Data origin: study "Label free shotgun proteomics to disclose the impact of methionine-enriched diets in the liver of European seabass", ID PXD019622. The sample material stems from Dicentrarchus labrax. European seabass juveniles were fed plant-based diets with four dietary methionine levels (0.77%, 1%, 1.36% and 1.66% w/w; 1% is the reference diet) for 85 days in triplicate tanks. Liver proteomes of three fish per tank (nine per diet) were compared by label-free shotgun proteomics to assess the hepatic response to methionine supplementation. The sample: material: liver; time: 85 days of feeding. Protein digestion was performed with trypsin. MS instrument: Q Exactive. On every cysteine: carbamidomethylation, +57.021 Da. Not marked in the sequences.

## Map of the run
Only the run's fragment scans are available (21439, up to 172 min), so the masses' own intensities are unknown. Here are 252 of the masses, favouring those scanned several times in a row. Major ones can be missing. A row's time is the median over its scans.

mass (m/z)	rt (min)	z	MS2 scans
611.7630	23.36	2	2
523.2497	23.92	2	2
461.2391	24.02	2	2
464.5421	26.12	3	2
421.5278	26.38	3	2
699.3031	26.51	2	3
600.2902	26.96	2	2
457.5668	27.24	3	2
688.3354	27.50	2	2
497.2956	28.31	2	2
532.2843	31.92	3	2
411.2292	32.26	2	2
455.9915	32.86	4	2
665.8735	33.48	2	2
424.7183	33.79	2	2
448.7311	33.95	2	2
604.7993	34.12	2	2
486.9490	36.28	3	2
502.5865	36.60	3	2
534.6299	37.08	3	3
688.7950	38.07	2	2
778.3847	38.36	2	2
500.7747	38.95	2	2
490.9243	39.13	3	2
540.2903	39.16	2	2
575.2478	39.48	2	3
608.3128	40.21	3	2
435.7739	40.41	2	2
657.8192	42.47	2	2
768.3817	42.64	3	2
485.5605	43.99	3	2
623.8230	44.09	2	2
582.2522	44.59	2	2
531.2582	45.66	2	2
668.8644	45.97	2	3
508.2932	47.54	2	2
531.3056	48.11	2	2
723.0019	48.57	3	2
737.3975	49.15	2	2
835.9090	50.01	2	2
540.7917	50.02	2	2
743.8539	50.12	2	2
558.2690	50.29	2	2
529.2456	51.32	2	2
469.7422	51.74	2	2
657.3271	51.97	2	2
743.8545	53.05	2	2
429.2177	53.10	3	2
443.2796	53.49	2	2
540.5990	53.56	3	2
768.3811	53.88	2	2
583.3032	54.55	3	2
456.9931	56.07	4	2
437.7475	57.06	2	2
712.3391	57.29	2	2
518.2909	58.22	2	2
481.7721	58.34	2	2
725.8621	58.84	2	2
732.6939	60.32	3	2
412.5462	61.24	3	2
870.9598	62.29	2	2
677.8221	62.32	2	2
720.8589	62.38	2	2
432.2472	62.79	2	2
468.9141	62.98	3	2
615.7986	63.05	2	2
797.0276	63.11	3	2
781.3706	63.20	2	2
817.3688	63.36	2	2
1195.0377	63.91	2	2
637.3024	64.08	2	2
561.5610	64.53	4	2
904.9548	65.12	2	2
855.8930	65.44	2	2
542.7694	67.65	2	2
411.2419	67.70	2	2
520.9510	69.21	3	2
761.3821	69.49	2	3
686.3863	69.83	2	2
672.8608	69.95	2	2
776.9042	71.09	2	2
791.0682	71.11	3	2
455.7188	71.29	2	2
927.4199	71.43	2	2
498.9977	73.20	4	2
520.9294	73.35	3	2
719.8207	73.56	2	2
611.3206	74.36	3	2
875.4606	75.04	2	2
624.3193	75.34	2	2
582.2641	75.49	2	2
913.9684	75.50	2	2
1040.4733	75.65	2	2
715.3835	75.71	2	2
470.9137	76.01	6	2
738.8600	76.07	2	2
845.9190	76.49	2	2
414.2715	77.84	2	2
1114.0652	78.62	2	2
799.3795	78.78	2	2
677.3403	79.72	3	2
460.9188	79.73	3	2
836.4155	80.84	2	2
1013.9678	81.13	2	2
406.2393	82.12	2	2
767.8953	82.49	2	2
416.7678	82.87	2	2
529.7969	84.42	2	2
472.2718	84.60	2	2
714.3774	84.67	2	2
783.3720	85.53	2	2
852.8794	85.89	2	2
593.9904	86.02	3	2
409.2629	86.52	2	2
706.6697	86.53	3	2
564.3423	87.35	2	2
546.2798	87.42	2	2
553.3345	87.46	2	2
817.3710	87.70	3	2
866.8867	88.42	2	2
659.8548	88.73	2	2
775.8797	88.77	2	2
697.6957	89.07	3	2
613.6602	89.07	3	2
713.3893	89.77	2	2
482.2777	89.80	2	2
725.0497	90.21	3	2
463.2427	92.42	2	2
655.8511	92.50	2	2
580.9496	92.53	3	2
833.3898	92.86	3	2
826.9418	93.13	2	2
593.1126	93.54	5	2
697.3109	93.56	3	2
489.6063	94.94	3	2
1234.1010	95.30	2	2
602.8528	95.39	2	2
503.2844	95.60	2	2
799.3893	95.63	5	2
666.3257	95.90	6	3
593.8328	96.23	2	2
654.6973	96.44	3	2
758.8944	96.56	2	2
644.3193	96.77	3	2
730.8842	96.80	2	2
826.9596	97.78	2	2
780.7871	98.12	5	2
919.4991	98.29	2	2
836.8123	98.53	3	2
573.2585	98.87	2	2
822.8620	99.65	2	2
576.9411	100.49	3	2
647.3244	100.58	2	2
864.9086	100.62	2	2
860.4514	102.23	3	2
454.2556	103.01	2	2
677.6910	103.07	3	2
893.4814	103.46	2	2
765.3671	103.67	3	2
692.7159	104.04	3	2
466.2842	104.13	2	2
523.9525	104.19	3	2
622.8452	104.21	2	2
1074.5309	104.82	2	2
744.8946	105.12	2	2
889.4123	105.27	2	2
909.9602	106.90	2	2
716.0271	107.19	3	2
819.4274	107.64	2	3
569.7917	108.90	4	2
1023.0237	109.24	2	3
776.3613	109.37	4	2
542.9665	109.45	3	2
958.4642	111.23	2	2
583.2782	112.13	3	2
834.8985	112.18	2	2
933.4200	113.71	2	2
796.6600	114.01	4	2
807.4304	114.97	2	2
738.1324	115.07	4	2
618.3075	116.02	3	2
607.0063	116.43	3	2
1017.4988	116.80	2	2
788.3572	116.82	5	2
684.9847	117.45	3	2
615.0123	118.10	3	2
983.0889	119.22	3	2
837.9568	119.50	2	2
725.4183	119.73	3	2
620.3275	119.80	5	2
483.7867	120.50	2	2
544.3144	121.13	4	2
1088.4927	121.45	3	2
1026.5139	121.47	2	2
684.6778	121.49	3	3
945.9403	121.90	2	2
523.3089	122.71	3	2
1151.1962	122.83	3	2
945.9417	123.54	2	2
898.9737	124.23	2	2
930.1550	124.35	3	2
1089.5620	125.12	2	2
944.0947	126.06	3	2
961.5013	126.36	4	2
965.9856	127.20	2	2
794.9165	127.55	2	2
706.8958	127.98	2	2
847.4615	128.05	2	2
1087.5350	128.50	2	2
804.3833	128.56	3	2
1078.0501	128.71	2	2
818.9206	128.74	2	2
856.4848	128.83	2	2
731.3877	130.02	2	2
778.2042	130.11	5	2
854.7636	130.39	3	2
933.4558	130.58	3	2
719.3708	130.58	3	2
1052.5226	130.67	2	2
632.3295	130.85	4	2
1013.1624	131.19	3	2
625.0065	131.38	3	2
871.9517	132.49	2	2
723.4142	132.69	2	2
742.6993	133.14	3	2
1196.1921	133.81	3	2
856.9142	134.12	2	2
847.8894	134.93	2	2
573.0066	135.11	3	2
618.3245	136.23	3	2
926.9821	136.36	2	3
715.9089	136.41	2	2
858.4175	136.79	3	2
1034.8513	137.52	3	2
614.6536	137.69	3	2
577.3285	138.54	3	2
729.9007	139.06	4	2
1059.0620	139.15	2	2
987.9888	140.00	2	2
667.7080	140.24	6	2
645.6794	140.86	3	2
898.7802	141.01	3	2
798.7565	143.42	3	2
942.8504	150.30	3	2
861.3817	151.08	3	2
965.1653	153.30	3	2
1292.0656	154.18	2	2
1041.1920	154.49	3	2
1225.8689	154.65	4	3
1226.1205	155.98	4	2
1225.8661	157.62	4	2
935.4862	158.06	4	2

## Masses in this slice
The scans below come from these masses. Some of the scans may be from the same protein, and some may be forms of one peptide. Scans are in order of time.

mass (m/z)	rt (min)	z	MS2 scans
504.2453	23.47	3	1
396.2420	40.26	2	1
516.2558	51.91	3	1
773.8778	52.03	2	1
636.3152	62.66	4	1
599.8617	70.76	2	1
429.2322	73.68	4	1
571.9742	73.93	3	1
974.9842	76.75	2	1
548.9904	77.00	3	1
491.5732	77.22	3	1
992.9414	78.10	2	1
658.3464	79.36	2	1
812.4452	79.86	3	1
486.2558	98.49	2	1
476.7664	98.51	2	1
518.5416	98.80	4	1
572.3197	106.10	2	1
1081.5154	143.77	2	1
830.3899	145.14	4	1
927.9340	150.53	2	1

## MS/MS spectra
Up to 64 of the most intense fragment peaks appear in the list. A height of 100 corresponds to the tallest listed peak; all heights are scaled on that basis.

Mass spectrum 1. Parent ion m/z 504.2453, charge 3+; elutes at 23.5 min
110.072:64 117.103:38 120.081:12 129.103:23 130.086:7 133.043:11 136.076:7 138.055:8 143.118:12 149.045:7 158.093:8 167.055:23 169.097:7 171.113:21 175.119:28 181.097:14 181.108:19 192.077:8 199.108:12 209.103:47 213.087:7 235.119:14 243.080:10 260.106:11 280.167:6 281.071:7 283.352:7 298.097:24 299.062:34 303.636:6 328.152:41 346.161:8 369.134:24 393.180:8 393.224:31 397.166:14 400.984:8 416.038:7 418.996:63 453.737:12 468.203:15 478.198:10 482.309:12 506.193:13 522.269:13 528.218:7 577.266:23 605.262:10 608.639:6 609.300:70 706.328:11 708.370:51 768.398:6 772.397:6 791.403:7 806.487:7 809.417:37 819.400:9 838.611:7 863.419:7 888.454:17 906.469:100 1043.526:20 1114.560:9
Assignments:
110.07,imm(H)
120.08,imm(F)
133.04,imm(C(cam))
158.09,y1-NH3
171.11,int(PT-CO)
175.12,y1
181.10,int(PT-H2O)
181.11,int(HA-CO)
199.11,int(PT)
209.10,int(HA)
235.12,int(HP)
260.11,b2
298.10,int(CH)
346.16,int(HAH)
369.13,int(CHA)
393.18,b7-H2O^2
393.22,y3
397.17,b3
453.74,y8^2
468.20,b4
506.19,int(CHAH)
522.27,y4
577.27,a5
605.26,b5
609.30,y5
706.33,y12^2
708.37,y6
791.40,y7-H2O
809.42,y7
888.45,y8-H2O
906.47,y8
1043.53,y9
1114.56,y10
Sequence: VCHAHPTVSEAFR [near certain]
Protein: Dihydrolipoyl dehydrogenase (dldh, A0A8P4GCD7)

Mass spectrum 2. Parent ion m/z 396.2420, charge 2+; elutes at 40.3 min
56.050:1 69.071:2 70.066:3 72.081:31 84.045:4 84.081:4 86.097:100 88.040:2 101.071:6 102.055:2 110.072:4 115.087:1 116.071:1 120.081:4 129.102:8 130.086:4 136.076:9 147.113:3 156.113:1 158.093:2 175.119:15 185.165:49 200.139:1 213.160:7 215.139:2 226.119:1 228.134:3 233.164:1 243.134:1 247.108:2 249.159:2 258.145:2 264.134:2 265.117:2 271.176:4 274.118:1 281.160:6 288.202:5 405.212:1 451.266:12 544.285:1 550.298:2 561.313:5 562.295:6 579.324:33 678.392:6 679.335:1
Assignments:
72.08,imm(V)
86.10,imm(L/I)
120.08,imm(F)
158.09,y1-NH3
175.12,y1
185.17,a2
213.16,b2
271.18,y2-NH3
281.16,y5-H2O^2
288.20,y2
405.21,int(SFGL)
561.31,y5-H2O
562.30,y5-NH3
579.32,y5
678.39,y6
Sequence: LVSFGLR [very likely]
Protein: Protein-glutamine gamma-glutamyltransferase 2 (LOC127377335, A0A8C4ER17)

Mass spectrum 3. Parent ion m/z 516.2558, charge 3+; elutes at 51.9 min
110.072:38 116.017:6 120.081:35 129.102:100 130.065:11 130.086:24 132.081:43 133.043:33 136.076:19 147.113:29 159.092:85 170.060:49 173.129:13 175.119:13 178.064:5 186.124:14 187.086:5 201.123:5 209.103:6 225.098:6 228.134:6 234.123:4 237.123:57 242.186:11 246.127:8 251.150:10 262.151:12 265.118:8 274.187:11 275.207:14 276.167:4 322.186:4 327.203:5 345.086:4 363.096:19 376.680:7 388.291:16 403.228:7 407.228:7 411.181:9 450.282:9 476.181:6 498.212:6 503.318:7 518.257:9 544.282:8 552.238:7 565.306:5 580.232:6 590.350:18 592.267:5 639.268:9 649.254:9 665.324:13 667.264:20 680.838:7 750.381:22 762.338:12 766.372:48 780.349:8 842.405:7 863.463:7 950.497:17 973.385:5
Assignments:
110.07,imm(H)
129.10,y1-H2O
130.09,y1-NH3
133.04,imm(C(cam))
147.11,y1
159.09,imm(W)
275.21,y2
345.09,int(CSD-H2O)
363.10,int(CSD)
388.29,y3
411.18,int(CLH)
476.18,int(ICSD)
498.21,int(CLHS)
503.32,y4
544.28,y9^2
580.23,b9^2
590.35,y5
680.84,y11^2
750.38,y6
863.46,y7
950.50,y8
Sequence: WCLHSICSDLKK [near certain]
Protein: Group XIIB secretory phospholipase A2-like protein (PLA2G12B, A0A172EAM2)

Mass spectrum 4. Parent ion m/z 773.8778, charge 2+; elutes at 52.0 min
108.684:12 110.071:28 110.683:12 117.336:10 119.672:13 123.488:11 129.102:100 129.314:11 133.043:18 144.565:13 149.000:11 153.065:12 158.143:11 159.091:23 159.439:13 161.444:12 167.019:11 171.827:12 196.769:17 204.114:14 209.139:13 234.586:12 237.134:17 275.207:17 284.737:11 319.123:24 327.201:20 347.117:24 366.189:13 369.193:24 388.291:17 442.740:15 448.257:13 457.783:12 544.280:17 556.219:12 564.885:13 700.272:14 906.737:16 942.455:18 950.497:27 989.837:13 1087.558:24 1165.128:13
Same neutral mass as scan 3, at another charge and at about the same time. Shared peaks include scan 3's y2, y3, y8 and y9^2.
Assignments:
110.07,imm(H)
129.10,y1-H2O
133.04,imm(C(cam))
159.09,imm(W)
275.21,y2
319.12,a2
347.12,b2
388.29,y3
544.28,y9^2
950.50,y8
1087.56,y9
Sequence: WCLHSICSDLKK [very likely]
Protein: Group XIIB secretory phospholipase A2-like protein (PLA2G12B, A0A172EAM2)

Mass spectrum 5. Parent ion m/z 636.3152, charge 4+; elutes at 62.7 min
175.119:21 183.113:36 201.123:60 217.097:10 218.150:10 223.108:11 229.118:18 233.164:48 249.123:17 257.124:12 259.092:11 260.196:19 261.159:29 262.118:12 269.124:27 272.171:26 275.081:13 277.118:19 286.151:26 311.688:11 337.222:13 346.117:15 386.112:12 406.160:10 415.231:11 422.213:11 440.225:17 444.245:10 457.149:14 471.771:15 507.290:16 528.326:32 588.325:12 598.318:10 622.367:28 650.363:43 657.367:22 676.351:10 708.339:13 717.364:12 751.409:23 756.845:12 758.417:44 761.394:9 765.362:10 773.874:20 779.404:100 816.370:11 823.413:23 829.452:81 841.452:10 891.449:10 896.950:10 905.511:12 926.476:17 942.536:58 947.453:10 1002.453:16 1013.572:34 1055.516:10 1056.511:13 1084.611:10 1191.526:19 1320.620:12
Assignments:
175.12,y1
249.12,int(EF-CO)
257.12,int(NAA)
259.09,int(EE)
269.12,b2-NH3
272.17,y2
275.08,int(CN)
277.12,int(EF)
286.15,b2
346.12,int(CNA)
406.16,int(EFE)
415.23,y8^2
422.21,b4-H2O
440.23,b4
471.77,y9^2
507.29,y10^2
528.33,y5
622.37,a6
650.36,b6
657.37,y6
751.41,a7
758.42,y7
761.39,b7-H2O
779.40,b7
829.45,y8
926.48,b8
942.54,y9
1013.57,y10
1055.52,b9
1084.61,y11
Sequence: ERPGPIEFEECNAAIATEGAKPR [near certain]
Protein: F-BAR domain only protein 2 (fcho2, A0A8P4GQS4)

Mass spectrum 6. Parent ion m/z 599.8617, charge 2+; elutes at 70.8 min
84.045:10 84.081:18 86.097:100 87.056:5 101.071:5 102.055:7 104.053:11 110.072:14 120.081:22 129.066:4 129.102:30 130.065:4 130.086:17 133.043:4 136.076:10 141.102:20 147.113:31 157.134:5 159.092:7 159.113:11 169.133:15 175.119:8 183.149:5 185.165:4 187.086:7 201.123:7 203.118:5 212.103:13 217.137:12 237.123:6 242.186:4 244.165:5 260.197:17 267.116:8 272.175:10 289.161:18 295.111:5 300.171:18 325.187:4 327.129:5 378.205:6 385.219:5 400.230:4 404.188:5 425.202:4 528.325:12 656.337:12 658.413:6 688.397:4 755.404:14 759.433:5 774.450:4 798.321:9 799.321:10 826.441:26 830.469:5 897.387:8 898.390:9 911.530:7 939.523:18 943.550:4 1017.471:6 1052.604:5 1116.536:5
Assignments:
84.05,imm(E-H2O)
84.08,imm(K-NH3)
86.10,imm(L/I)
102.06,imm(E)
129.10,y1-H2O
130.09,y1-NH3
147.11,y1
242.19,y2-H2O
260.20,y2
378.21,b7^2
385.22,b3
656.34,b6
755.40,b7
826.44,b8
911.53,a9
939.52,b9
1052.60,b10
Sequence: RLDEAAVALLK [near certain]
Protein: Gamma-soluble NSF attachment protein (napgb, A0A8C4ISG7)
Another precursor seems to contribute: QELAAVTAELR (2+), giving y1 175.12, y6 688.40, y7 759.43, y8 830.47, y9 943.55

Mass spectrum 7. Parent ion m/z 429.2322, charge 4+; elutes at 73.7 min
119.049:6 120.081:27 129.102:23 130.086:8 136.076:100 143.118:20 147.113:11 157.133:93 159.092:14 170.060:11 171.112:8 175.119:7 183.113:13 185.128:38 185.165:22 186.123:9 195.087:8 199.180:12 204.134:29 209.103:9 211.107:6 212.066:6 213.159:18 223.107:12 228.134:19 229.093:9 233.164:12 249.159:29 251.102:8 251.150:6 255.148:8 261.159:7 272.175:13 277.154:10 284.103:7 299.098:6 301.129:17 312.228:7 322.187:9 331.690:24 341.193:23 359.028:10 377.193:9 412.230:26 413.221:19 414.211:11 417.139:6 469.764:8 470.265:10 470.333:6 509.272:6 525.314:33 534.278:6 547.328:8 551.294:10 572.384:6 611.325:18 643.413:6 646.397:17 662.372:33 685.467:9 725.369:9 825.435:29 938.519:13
Assignments:
129.10,y1-H2O
130.09,y1-NH3
136.08,imm(Y)
147.11,y1
157.13,a2
185.13,b2
186.12,y2-H2O
195.09,int(HG)
204.13,y2
209.10,int(AH)
223.11,int(SY-CO)
228.13,int(LN)
229.09,int(NN)
249.16,int(YL-CO)
251.10,int(SY)
251.15,int(HL)
277.15,int(YL)
301.13,int(YH)
322.19,int(HLA)
331.69,y6^2
341.19,y3
412.23,y4
413.22,y7^2
414.21,int(LYH)
469.76,y8^2
509.27,b5-NH3
525.31,y5
551.29,y9^2
662.37,y6
825.44,y7
938.52,y8
Sequence: ALLNNSYLYHLAHGK [near certain]
Protein: Dihydrolipoyl dehydrogenase (dldh, A0A8P4GCD7)

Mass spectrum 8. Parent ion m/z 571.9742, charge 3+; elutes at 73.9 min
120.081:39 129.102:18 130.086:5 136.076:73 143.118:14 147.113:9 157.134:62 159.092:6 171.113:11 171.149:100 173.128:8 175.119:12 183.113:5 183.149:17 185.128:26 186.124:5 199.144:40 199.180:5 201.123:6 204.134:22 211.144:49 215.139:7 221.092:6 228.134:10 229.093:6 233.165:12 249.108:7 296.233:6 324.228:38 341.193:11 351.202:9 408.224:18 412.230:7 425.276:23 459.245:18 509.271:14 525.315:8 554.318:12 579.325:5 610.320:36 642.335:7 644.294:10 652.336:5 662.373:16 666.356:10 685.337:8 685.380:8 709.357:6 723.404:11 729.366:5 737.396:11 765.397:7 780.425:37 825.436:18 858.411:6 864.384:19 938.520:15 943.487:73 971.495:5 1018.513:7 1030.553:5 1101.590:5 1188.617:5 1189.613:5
Same neutral mass as scan 7, at another charge and at about the same time. Shared peaks include that scan's y1, y2, y3, y4, y5, y6, y7 and y8.
Assignments:
129.10,y1-H2O
130.09,y1-NH3
136.08,imm(Y)
147.11,y1
157.13,a2
185.13,b2
186.12,y2-H2O
204.13,y2
341.19,y3
412.23,y4
459.25,int(HLAH)
509.27,b5-NH3
525.32,y5
662.37,y6
765.40,y13^2
825.44,y7
938.52,y8
1101.59,y9
1188.62,y10
1189.61,y10 M+1
Sequence: ALLNNSYLYHLAHGK [near certain]
Protein: Dihydrolipoyl dehydrogenase (dldh, A0A8P4GCD7)
Another precursor seems to contribute: VVYGITTGFGK (2+), giving b2 199.14, y3 351.20, y4 408.22, y6 610.32, y7 723.40, y8 780.43, y9 943.49

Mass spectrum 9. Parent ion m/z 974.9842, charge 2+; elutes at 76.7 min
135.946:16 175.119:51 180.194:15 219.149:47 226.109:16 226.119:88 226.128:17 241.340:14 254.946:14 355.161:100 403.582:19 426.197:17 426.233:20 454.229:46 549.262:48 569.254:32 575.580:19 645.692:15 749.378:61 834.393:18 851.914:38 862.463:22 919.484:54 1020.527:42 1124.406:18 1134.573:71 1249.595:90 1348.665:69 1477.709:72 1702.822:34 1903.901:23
Assignments:
175.12,y1
219.15,a2
226.12,int(PQ)
355.16,int(PQE)
454.23,int(VPQE)
549.26,y5
569.25,int(PQEVD)
749.38,y7
851.91,y16^2
862.46,y8
919.48,y9
1020.53,y10
1134.57,y11
1249.60,y12
1348.67,y13
1477.71,y14
1702.82,y16
Sequence: FVPQEVDNTGITVASTDR [near certain]
Protein: Zinc finger CCCH domain-containing protein 15 (zc3h15, A0A8C4NRC9)

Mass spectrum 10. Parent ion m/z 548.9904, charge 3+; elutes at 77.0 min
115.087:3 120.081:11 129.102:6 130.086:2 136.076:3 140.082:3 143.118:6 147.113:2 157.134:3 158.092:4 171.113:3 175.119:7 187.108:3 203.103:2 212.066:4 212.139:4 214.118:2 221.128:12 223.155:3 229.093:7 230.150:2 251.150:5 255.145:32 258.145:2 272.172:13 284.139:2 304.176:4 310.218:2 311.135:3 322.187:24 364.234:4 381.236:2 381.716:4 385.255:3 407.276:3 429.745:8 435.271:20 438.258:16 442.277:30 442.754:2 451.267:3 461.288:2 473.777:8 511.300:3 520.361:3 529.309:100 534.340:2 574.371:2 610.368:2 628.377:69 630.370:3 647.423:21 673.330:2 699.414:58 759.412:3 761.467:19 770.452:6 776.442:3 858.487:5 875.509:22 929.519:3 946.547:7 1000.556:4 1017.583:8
Assignments:
143.12,int(AV-CO)
157.13,a2
158.09,y1-NH3
171.11,int(AV)
175.12,y1
187.11,int(VS)
214.12,int(VN)
223.16,int(LH-CO)
229.09,int(NN)
251.15,int(LH)
255.15,y2-NH3
258.15,int(AVS)
272.17,y2
304.18,b3-H2O
322.19,b3
364.23,int(LHI)
381.24,b7^2
385.26,y3
407.28,a4
429.75,b8-NH3^2
435.27,b4
438.26,b8^2
442.28,y4
442.75,y9^2
473.78,b9^2
511.30,y5-H2O
529.31,y5
610.37,y6-H2O
628.38,y6
647.42,b6
699.41,y7
761.47,b7
770.45,y8
858.49,b8-NH3
875.51,b8
929.52,b9-NH3
946.55,b9
1000.56,b10-NH3
1017.58,b10
Sequence: ALHILVNNAAVSGLPR [near certain]
Protein: Zgc:64106 (zgc:64106, A0A8P4GEM3)

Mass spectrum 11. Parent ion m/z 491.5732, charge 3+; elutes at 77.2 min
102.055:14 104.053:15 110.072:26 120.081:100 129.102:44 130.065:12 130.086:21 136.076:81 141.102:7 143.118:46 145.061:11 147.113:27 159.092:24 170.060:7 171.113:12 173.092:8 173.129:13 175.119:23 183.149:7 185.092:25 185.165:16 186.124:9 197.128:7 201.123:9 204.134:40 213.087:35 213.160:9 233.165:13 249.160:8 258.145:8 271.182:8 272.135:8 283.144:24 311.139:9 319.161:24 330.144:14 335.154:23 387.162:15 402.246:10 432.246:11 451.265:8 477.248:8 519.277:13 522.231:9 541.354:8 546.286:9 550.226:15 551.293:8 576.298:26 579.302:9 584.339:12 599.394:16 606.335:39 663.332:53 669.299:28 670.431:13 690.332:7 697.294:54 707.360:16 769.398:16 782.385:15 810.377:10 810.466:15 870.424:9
Assignments:
120.08,imm(F)
129.10,y1-H2O
130.09,y1-NH3
136.08,imm(Y)
147.11,y1
186.12,y2-H2O
204.13,y2
258.15,int(LSG)
319.16,y3
387.16,b3
432.25,y4
519.28,y5
522.23,a4
550.23,b4
576.30,y6
663.33,y7
669.30,a5
697.29,b5
782.39,a6
810.38,b6
Sequence: DDRYFLSGSLDGK [near certain]
Protein: WD repeat-containing protein 44 (wdr44, A0A8C4DL46)

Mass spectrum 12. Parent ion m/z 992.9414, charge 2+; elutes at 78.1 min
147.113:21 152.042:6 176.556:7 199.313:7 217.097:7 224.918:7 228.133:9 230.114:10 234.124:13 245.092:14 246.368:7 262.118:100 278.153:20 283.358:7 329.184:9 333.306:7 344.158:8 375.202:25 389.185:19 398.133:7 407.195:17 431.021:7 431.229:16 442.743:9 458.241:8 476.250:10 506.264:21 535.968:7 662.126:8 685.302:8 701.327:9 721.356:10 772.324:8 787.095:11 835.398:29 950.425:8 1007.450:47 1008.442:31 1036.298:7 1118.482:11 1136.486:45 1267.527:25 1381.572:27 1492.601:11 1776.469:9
Assignments:
147.11,y1
228.13,int(NL)
230.11,int(TQ)
234.12,a2
245.09,b2-NH3
262.12,b2
278.15,y2
329.18,int(NLT)
344.16,int(TQN)
375.20,b3
389.19,y3-H2O
407.20,y3
458.24,b4-H2O
476.25,b4
506.26,y4
701.33,b6-NH3
721.36,y6
835.40,y7
950.43,y8
1007.45,y9
1118.48,y10-H2O
1136.49,y10
1267.53,y11
1381.57,y12
1492.60,y13-NH3
Sequence: FNLTQNMEGDNSQVEMK [near certain]
Protein: Transferrin receptor protein 1 (A0A8C4GG21)

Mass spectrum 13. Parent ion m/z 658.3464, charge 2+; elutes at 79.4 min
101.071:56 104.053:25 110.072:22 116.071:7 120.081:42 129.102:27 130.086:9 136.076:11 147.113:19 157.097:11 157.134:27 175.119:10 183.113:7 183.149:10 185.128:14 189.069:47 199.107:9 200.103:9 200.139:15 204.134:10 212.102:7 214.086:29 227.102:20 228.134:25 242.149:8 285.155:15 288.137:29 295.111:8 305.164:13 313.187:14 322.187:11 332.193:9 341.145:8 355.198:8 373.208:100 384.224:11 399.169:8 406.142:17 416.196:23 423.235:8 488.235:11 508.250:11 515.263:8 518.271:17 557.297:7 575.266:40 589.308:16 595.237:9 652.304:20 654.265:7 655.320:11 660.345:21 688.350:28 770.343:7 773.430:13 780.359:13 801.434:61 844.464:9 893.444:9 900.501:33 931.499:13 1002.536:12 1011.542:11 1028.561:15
Assignments:
101.07,imm(Q)
104.05,imm(M)
129.10,y1-H2O
130.09,y1-NH3
147.11,y1
157.10,int(GV)
189.07,b2
199.11,int(PE-CO)
200.14,int(VQ-CO)
227.10,int(PE)
228.13,int(VQ)
285.16,int(GVQ)
288.14,b3
355.20,y3-H2O
373.21,y3
384.22,int(GVQV)
399.17,b4-NH3
416.20,b4
488.24,y4
515.26,b5
575.27,y5
688.35,y6
801.43,y7
900.50,y8
1011.54,y9-NH3
1028.56,y9
Sequence: MGVQVLISDPEK [very likely]
Protein: T-complex protein 1 subunit alpha (tcp1, A0A8P4G7X0)

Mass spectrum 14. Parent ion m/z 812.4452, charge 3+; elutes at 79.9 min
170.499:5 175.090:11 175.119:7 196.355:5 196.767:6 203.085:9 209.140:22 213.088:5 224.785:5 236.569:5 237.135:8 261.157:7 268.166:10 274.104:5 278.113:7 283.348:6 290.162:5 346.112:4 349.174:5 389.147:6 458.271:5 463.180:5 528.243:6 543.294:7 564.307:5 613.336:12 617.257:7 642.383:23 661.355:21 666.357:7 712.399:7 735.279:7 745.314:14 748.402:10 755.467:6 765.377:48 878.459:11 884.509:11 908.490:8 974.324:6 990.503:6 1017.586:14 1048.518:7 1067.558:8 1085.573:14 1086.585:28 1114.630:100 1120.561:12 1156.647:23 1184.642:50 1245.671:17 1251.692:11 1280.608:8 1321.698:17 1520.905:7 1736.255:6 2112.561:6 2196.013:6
Assignments:
175.12,y1
209.14,int(VH-CO)
237.14,int(VH)
268.17,int(PGI)
543.29,b11^2
613.34,b6
661.36,b13^2
712.40,b7
748.40,y6
884.51,b9
1017.59,y9
1067.56,b11-H2O
1085.57,b11
1114.63,y10
1156.65,a12
1184.64,b12
1251.69,y11
1321.70,b13
Sequence: RLQGTGVTANSVHPGIVMTEVLR [very likely]
Protein: Zgc:64106 (zgc:64106, A0A8P4GEM3)

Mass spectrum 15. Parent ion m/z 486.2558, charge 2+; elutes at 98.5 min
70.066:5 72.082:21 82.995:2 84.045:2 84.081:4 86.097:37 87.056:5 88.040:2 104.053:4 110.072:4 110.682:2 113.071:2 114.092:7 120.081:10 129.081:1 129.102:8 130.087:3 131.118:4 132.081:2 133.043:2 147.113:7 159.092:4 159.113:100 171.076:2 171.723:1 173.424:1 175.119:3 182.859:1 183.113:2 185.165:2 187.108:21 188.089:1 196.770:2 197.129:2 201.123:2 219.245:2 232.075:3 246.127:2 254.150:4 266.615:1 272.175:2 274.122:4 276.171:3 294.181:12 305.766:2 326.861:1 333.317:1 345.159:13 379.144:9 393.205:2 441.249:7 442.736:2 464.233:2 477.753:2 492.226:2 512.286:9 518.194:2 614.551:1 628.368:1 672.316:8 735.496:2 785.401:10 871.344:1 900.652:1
Assignments:
72.08,imm(V)
84.08,imm(K-NH3)
86.10,imm(L/I)
120.08,imm(F)
129.10,y1-H2O
130.09,y1-NH3
133.04,imm(C(cam))
147.11,y1
159.11,a2
187.11,b2
232.08,int(CA)
246.13,int(LC-CO)
274.12,int(LC)
276.17,y2-H2O
294.18,y2
345.16,int(LCA)
379.14,int(CAF)
393.21,y6^2
441.25,y3
442.74,y7^2
492.23,int(LCAF)
512.29,y4
672.32,y5
785.40,y6
Sequence: SVLCAFFK [near certain]
Protein: Zinc finger CCCH domain-containing protein 15 (zc3h15, A0A8C4NRC9)

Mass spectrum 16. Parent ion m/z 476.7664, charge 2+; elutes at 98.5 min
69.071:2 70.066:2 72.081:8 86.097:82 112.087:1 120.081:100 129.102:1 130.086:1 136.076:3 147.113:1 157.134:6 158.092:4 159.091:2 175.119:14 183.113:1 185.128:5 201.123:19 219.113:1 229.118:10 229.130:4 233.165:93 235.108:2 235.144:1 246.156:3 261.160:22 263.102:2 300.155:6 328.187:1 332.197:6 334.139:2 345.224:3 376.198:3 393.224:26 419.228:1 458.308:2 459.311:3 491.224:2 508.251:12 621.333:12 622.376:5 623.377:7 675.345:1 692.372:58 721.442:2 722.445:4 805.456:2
Assignments:
86.10,imm(L/I)
112.09,imm(R-NH3)
120.08,imm(F)
157.13,int(IA-CO)
158.09,y1-NH3
175.12,y1
185.13,int(IA)
201.12,int(LD-CO)
219.11,int(FA)
229.12,int(LD)
229.13,y2-NH3
233.17,a2
235.11,int(DF-CO)
246.16,y2
261.16,b2
263.10,int(DF)
300.16,int(ALD)
332.20,b3
334.14,int(DFA)
376.20,y3-NH3
393.22,y3
491.22,y4-NH3
508.25,y4
621.33,y5
675.35,y6-NH3
692.37,y6
805.46,y7
Sequence: FIALDFAR [near certain]
Protein: Zgc:64106 (zgc:64106, A0A8P4GEM3)

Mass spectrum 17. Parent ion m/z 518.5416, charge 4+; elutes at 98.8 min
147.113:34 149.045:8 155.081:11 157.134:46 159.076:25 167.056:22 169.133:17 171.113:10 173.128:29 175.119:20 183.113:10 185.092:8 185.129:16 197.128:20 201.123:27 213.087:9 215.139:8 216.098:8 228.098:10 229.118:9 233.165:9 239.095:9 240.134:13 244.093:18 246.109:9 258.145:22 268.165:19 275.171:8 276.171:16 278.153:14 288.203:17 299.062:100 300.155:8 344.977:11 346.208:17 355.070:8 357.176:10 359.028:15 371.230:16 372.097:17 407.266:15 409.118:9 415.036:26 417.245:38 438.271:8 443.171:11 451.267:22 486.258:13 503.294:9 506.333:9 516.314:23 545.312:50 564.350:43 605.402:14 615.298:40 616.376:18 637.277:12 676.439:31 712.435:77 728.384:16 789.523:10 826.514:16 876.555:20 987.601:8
Assignments:
147.11,y1
240.13,b2-H2O
258.15,b2
275.17,y2
346.21,y3
357.18,int(ELN)
371.23,b3
417.25,y4
438.27,int(PVVAA)
486.26,b4
516.31,y5
615.30,b5
712.44,y7
728.38,b6
987.60,y9
Sequence: KELDELNELFKPVVAAQK [near certain]
Protein: Zinc finger CCCH domain-containing protein 15 (zc3h15, A0A8C4NRC9)
Another precursor seems to contribute: SASLAVVFLK (2+), giving b2 159.08, b3 246.11, y3 407.27, y4 506.33, y5 605.40, y6 676.44, y7 789.52, y8 876.56

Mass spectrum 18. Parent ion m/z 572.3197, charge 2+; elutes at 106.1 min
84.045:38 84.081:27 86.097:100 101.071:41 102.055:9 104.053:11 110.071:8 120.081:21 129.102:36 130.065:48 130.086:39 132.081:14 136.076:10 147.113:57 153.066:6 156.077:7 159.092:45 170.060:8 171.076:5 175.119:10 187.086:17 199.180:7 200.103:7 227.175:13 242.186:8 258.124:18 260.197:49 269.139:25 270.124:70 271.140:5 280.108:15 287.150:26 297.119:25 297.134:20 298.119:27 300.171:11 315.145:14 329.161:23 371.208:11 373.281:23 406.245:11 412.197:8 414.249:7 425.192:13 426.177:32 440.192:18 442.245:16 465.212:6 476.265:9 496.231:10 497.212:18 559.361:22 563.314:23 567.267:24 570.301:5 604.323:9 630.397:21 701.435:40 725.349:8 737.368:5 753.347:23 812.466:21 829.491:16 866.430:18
Assignments:
84.05,imm(Q-NH3)
84.08,imm(K-NH3)
86.10,imm(L/I)
101.07,a1
129.10,y1-H2O
130.09,y1-NH3
147.11,y1
159.09,imm(W)
199.18,int(LL-CO)
200.10,int(QA)
227.18,int(LL)
242.19,y2-H2O
258.12,int(AW)
260.20,y2
271.14,int(QAA)
287.15,a2
297.13,b2-H2O
298.12,b2-NH3
300.17,int(WL)
315.15,b2
329.16,int(AAW)
371.21,int(AWL)
373.28,y3
425.19,b3-H2O
426.18,b3-NH3
442.25,int(AAWL)
496.23,b4-H2O
497.21,b4-NH3
559.36,y4
563.31,precursor-H2O^2
567.27,b5-H2O
630.40,y5
701.44,y6
753.35,b6-H2O
812.47,y7-NH3
829.49,y7
866.43,b7-H2O
Sequence: QWQAAWLLK [near certain]
Protein: Deoxyribose-phosphate aldolase (A0A8P4KMP5)

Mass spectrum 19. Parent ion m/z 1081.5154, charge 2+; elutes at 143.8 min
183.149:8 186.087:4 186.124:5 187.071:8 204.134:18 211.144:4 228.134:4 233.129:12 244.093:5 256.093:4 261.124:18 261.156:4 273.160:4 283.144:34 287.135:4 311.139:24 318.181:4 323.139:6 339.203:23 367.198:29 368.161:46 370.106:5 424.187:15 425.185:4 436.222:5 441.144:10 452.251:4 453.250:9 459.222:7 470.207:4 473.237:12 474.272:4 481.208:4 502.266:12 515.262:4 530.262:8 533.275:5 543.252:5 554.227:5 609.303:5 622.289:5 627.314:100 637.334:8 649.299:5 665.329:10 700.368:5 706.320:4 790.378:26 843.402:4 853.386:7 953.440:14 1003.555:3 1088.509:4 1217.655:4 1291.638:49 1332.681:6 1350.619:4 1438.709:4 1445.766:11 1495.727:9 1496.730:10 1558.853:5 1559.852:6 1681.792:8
Assignments:
183.15,int(PL-CO)
186.12,y2-H2O
187.07,int(GE)
204.13,y2
211.14,int(PL)
228.13,int(GLG)
233.13,int(YP-CO)
244.09,int(GEG)
261.12,int(YP)
283.14,a2
311.14,b2
318.18,int(FGL)
339.20,int(PLQ)
367.20,y3
368.16,b3
424.19,int(YYP)
481.21,int(PYYG)
502.27,int(PLQY)
530.26,y4
627.31,y5
649.30,b6-H2O
665.33,int(PLQYY)
706.32,b7-H2O
790.38,y6
853.39,b8-H2O
953.44,y7
1291.64,y10
1438.71,y11
1495.73,y12
1496.73,y12 M+1
1681.79,y14
Sequence: YFGLGEGFPLQYYPYYGK [near certain]
Protein: Sodium/potassium-transporting ATPase subunit beta (A0A8P4KIY0)

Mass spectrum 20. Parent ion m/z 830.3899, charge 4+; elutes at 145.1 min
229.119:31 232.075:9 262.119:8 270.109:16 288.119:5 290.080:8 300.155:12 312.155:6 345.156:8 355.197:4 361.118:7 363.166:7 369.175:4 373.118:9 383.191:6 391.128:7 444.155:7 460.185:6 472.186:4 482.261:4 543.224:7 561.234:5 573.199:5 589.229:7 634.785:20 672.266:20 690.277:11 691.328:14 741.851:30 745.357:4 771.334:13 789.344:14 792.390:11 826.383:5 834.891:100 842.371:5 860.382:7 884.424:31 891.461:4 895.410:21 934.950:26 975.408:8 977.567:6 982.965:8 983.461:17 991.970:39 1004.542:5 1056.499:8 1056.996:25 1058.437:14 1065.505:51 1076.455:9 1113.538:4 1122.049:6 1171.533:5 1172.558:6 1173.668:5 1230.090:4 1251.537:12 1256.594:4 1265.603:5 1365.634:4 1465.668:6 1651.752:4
Assignments:
229.12,b2
232.08,int(AC)
262.12,int(FN)
270.11,int(ADT-H2O)
288.12,int(ADT)
290.08,int(CE)
300.16,b3
345.16,int(FNT-H2O)
361.12,int(EAC)
363.17,int(FNT)
373.12,int(CET-H2O)
391.13,int(CET)
460.19,b4
561.23,a5
589.23,b5
634.79,y10^2
672.27,b6-H2O
690.28,b6
691.33,y11^2
741.85,y12^2
771.33,b7-H2O
789.34,b7
826.38,y13-NH3^2
834.89,y13^2
842.37,b8-H2O
860.38,b8
884.42,y14^2
895.41,y7
934.95,y15^2
975.41,b9
982.97,y16-H2O^2
983.46,y16-NH3^2
991.97,y16^2
1056.50,y17-H2O^2
1057.00,y17-NH3^2
1058.44,b10-H2O
1065.51,y17^2
1076.46,b10
1113.54,y18-NH3^2
1122.05,y18^2
1171.53,b11-H2O
1230.09,y20^2
1251.54,y10-NH3
1256.59,y21-H2O^2
1265.60,y21^2
1465.67,y12-NH3
1651.75,y13-NH3
Sequence: VEACETVADTLFNTVWTLGCRPYMNSQR [near certain]
Protein: Group XIIB secretory phospholipase A2-like protein (PLA2G12B, A0A172EAM2)

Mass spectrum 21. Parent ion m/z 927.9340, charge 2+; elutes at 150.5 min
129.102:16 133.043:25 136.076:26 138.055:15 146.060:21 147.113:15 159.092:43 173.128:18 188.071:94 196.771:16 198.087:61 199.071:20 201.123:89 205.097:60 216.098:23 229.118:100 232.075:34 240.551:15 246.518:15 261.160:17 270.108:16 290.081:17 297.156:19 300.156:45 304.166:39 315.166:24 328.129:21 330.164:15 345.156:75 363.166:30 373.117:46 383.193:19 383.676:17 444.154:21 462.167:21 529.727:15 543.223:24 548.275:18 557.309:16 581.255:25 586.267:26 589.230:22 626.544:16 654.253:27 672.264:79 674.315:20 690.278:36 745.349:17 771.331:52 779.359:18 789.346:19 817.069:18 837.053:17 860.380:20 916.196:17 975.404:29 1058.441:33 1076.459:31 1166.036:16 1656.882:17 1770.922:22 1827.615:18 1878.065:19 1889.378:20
Relative to scan 20, this peptide measures about 1463.68 Da lighter. Recurring here: that scan's b2, b3, b5, b6, b7, b8, b9 and b10.
Assignments:
133.04,imm(C(cam))
159.09,imm(W)
201.12,a2
205.10,y1
229.12,b2
297.16,int(NTV-H2O)
300.16,b3
304.17,y2
315.17,int(NTV)
330.16,int(ETV)
345.16,int(FNT-H2O)
363.17,int(FNT)
462.17,int(ACET)
589.23,b5
672.26,b6-H2O
690.28,b6
771.33,b7-H2O
789.35,b7
860.38,b8
975.40,b9
1058.44,b10-H2O
1076.46,b10
Sequence: VEACETVADTLFNTVW [near certain]
Protein: Group XIIB secretory phospholipase A2-like protein (PLA2G12B, A0A172EAM2)

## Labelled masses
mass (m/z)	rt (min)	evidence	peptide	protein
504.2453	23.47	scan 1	VCHAHPTVSEAFR	dldh
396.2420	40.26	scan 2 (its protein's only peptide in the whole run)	LVSFGLR	Protein-glutamine gamma-glutamyltransferase 2 (A0A8C4ER17) (rests on one peptide)
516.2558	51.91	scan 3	WCLHSICSDLKK	PLA2G12B
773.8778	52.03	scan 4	WCLHSICSDLKK	PLA2G12B
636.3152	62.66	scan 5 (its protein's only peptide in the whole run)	ERPGPIEFEECNAAIATEGAKPR	fcho2 (rests on one peptide)
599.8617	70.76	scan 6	RLDEAAVALLK	napgb
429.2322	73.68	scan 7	ALLNNSYLYHLAHGK	dldh
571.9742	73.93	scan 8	ALLNNSYLYHLAHGK	dldh
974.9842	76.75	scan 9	FVPQEVDNTGITVASTDR	zc3h15
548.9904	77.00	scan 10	ALHILVNNAAVSGLPR	Zgc:64106 (A0A8P4GEM3)
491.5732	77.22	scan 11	DDRYFLSGSLDGK	wdr44
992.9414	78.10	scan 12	FNLTQNMEGDNSQVEMK	Transferrin receptor protein 1 (A0A8C4GG21)
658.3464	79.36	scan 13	MGVQVLISDPEK	tcp1
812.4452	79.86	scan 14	RLQGTGVTANSVHPGIVMTEVLR	Zgc:64106 (A0A8P4GEM3)
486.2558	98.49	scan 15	SVLCAFFK	zc3h15
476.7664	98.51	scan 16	FIALDFAR	Zgc:64106 (A0A8P4GEM3)
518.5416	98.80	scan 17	KELDELNELFKPVVAAQK	zc3h15
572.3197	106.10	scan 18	QWQAAWLLK	Deoxyribose-phosphate aldolase (A0A8P4KMP5)
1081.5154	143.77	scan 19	YFGLGEGFPLQYYPYYGK	Sodium/potassium-transporting ATPase subunit beta (A0A8P4KIY0)
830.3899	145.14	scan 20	VEACETVADTLFNTVWTLGCRPYMNSQR	PLA2G12B
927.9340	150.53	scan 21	VEACETVADTLFNTVW	PLA2G12B

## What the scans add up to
- Scans 1, 7 and 8: 2 peptides of Dihydrolipoyl dehydrogenase (dldh, A0A8P4GCD7). These scans cover residues 89-103 and 482-494 of its 508 residues.
- Scans 3, 4, 20 and 21: 3 peptides of Group XIIB secretory phospholipase A2-like protein (PLA2G12B, A0A172EAM2). These scans cover residues 153-164 and 172-199 of its 212 residues.
- Scans 9, 15 and 17: 3 peptides of Zinc finger CCCH domain-containing protein 15 (zc3h15, A0A8C4NRC9). These scans cover residues 69-86, 95-102 and 332-349 of its 428 residues.
- Scans 10, 14 and 16: 3 peptides of Zgc:64106 (zgc:64106, A0A8P4GEM3). These scans cover residues 78-85, 142-157 and 242-264 of its 342 residues.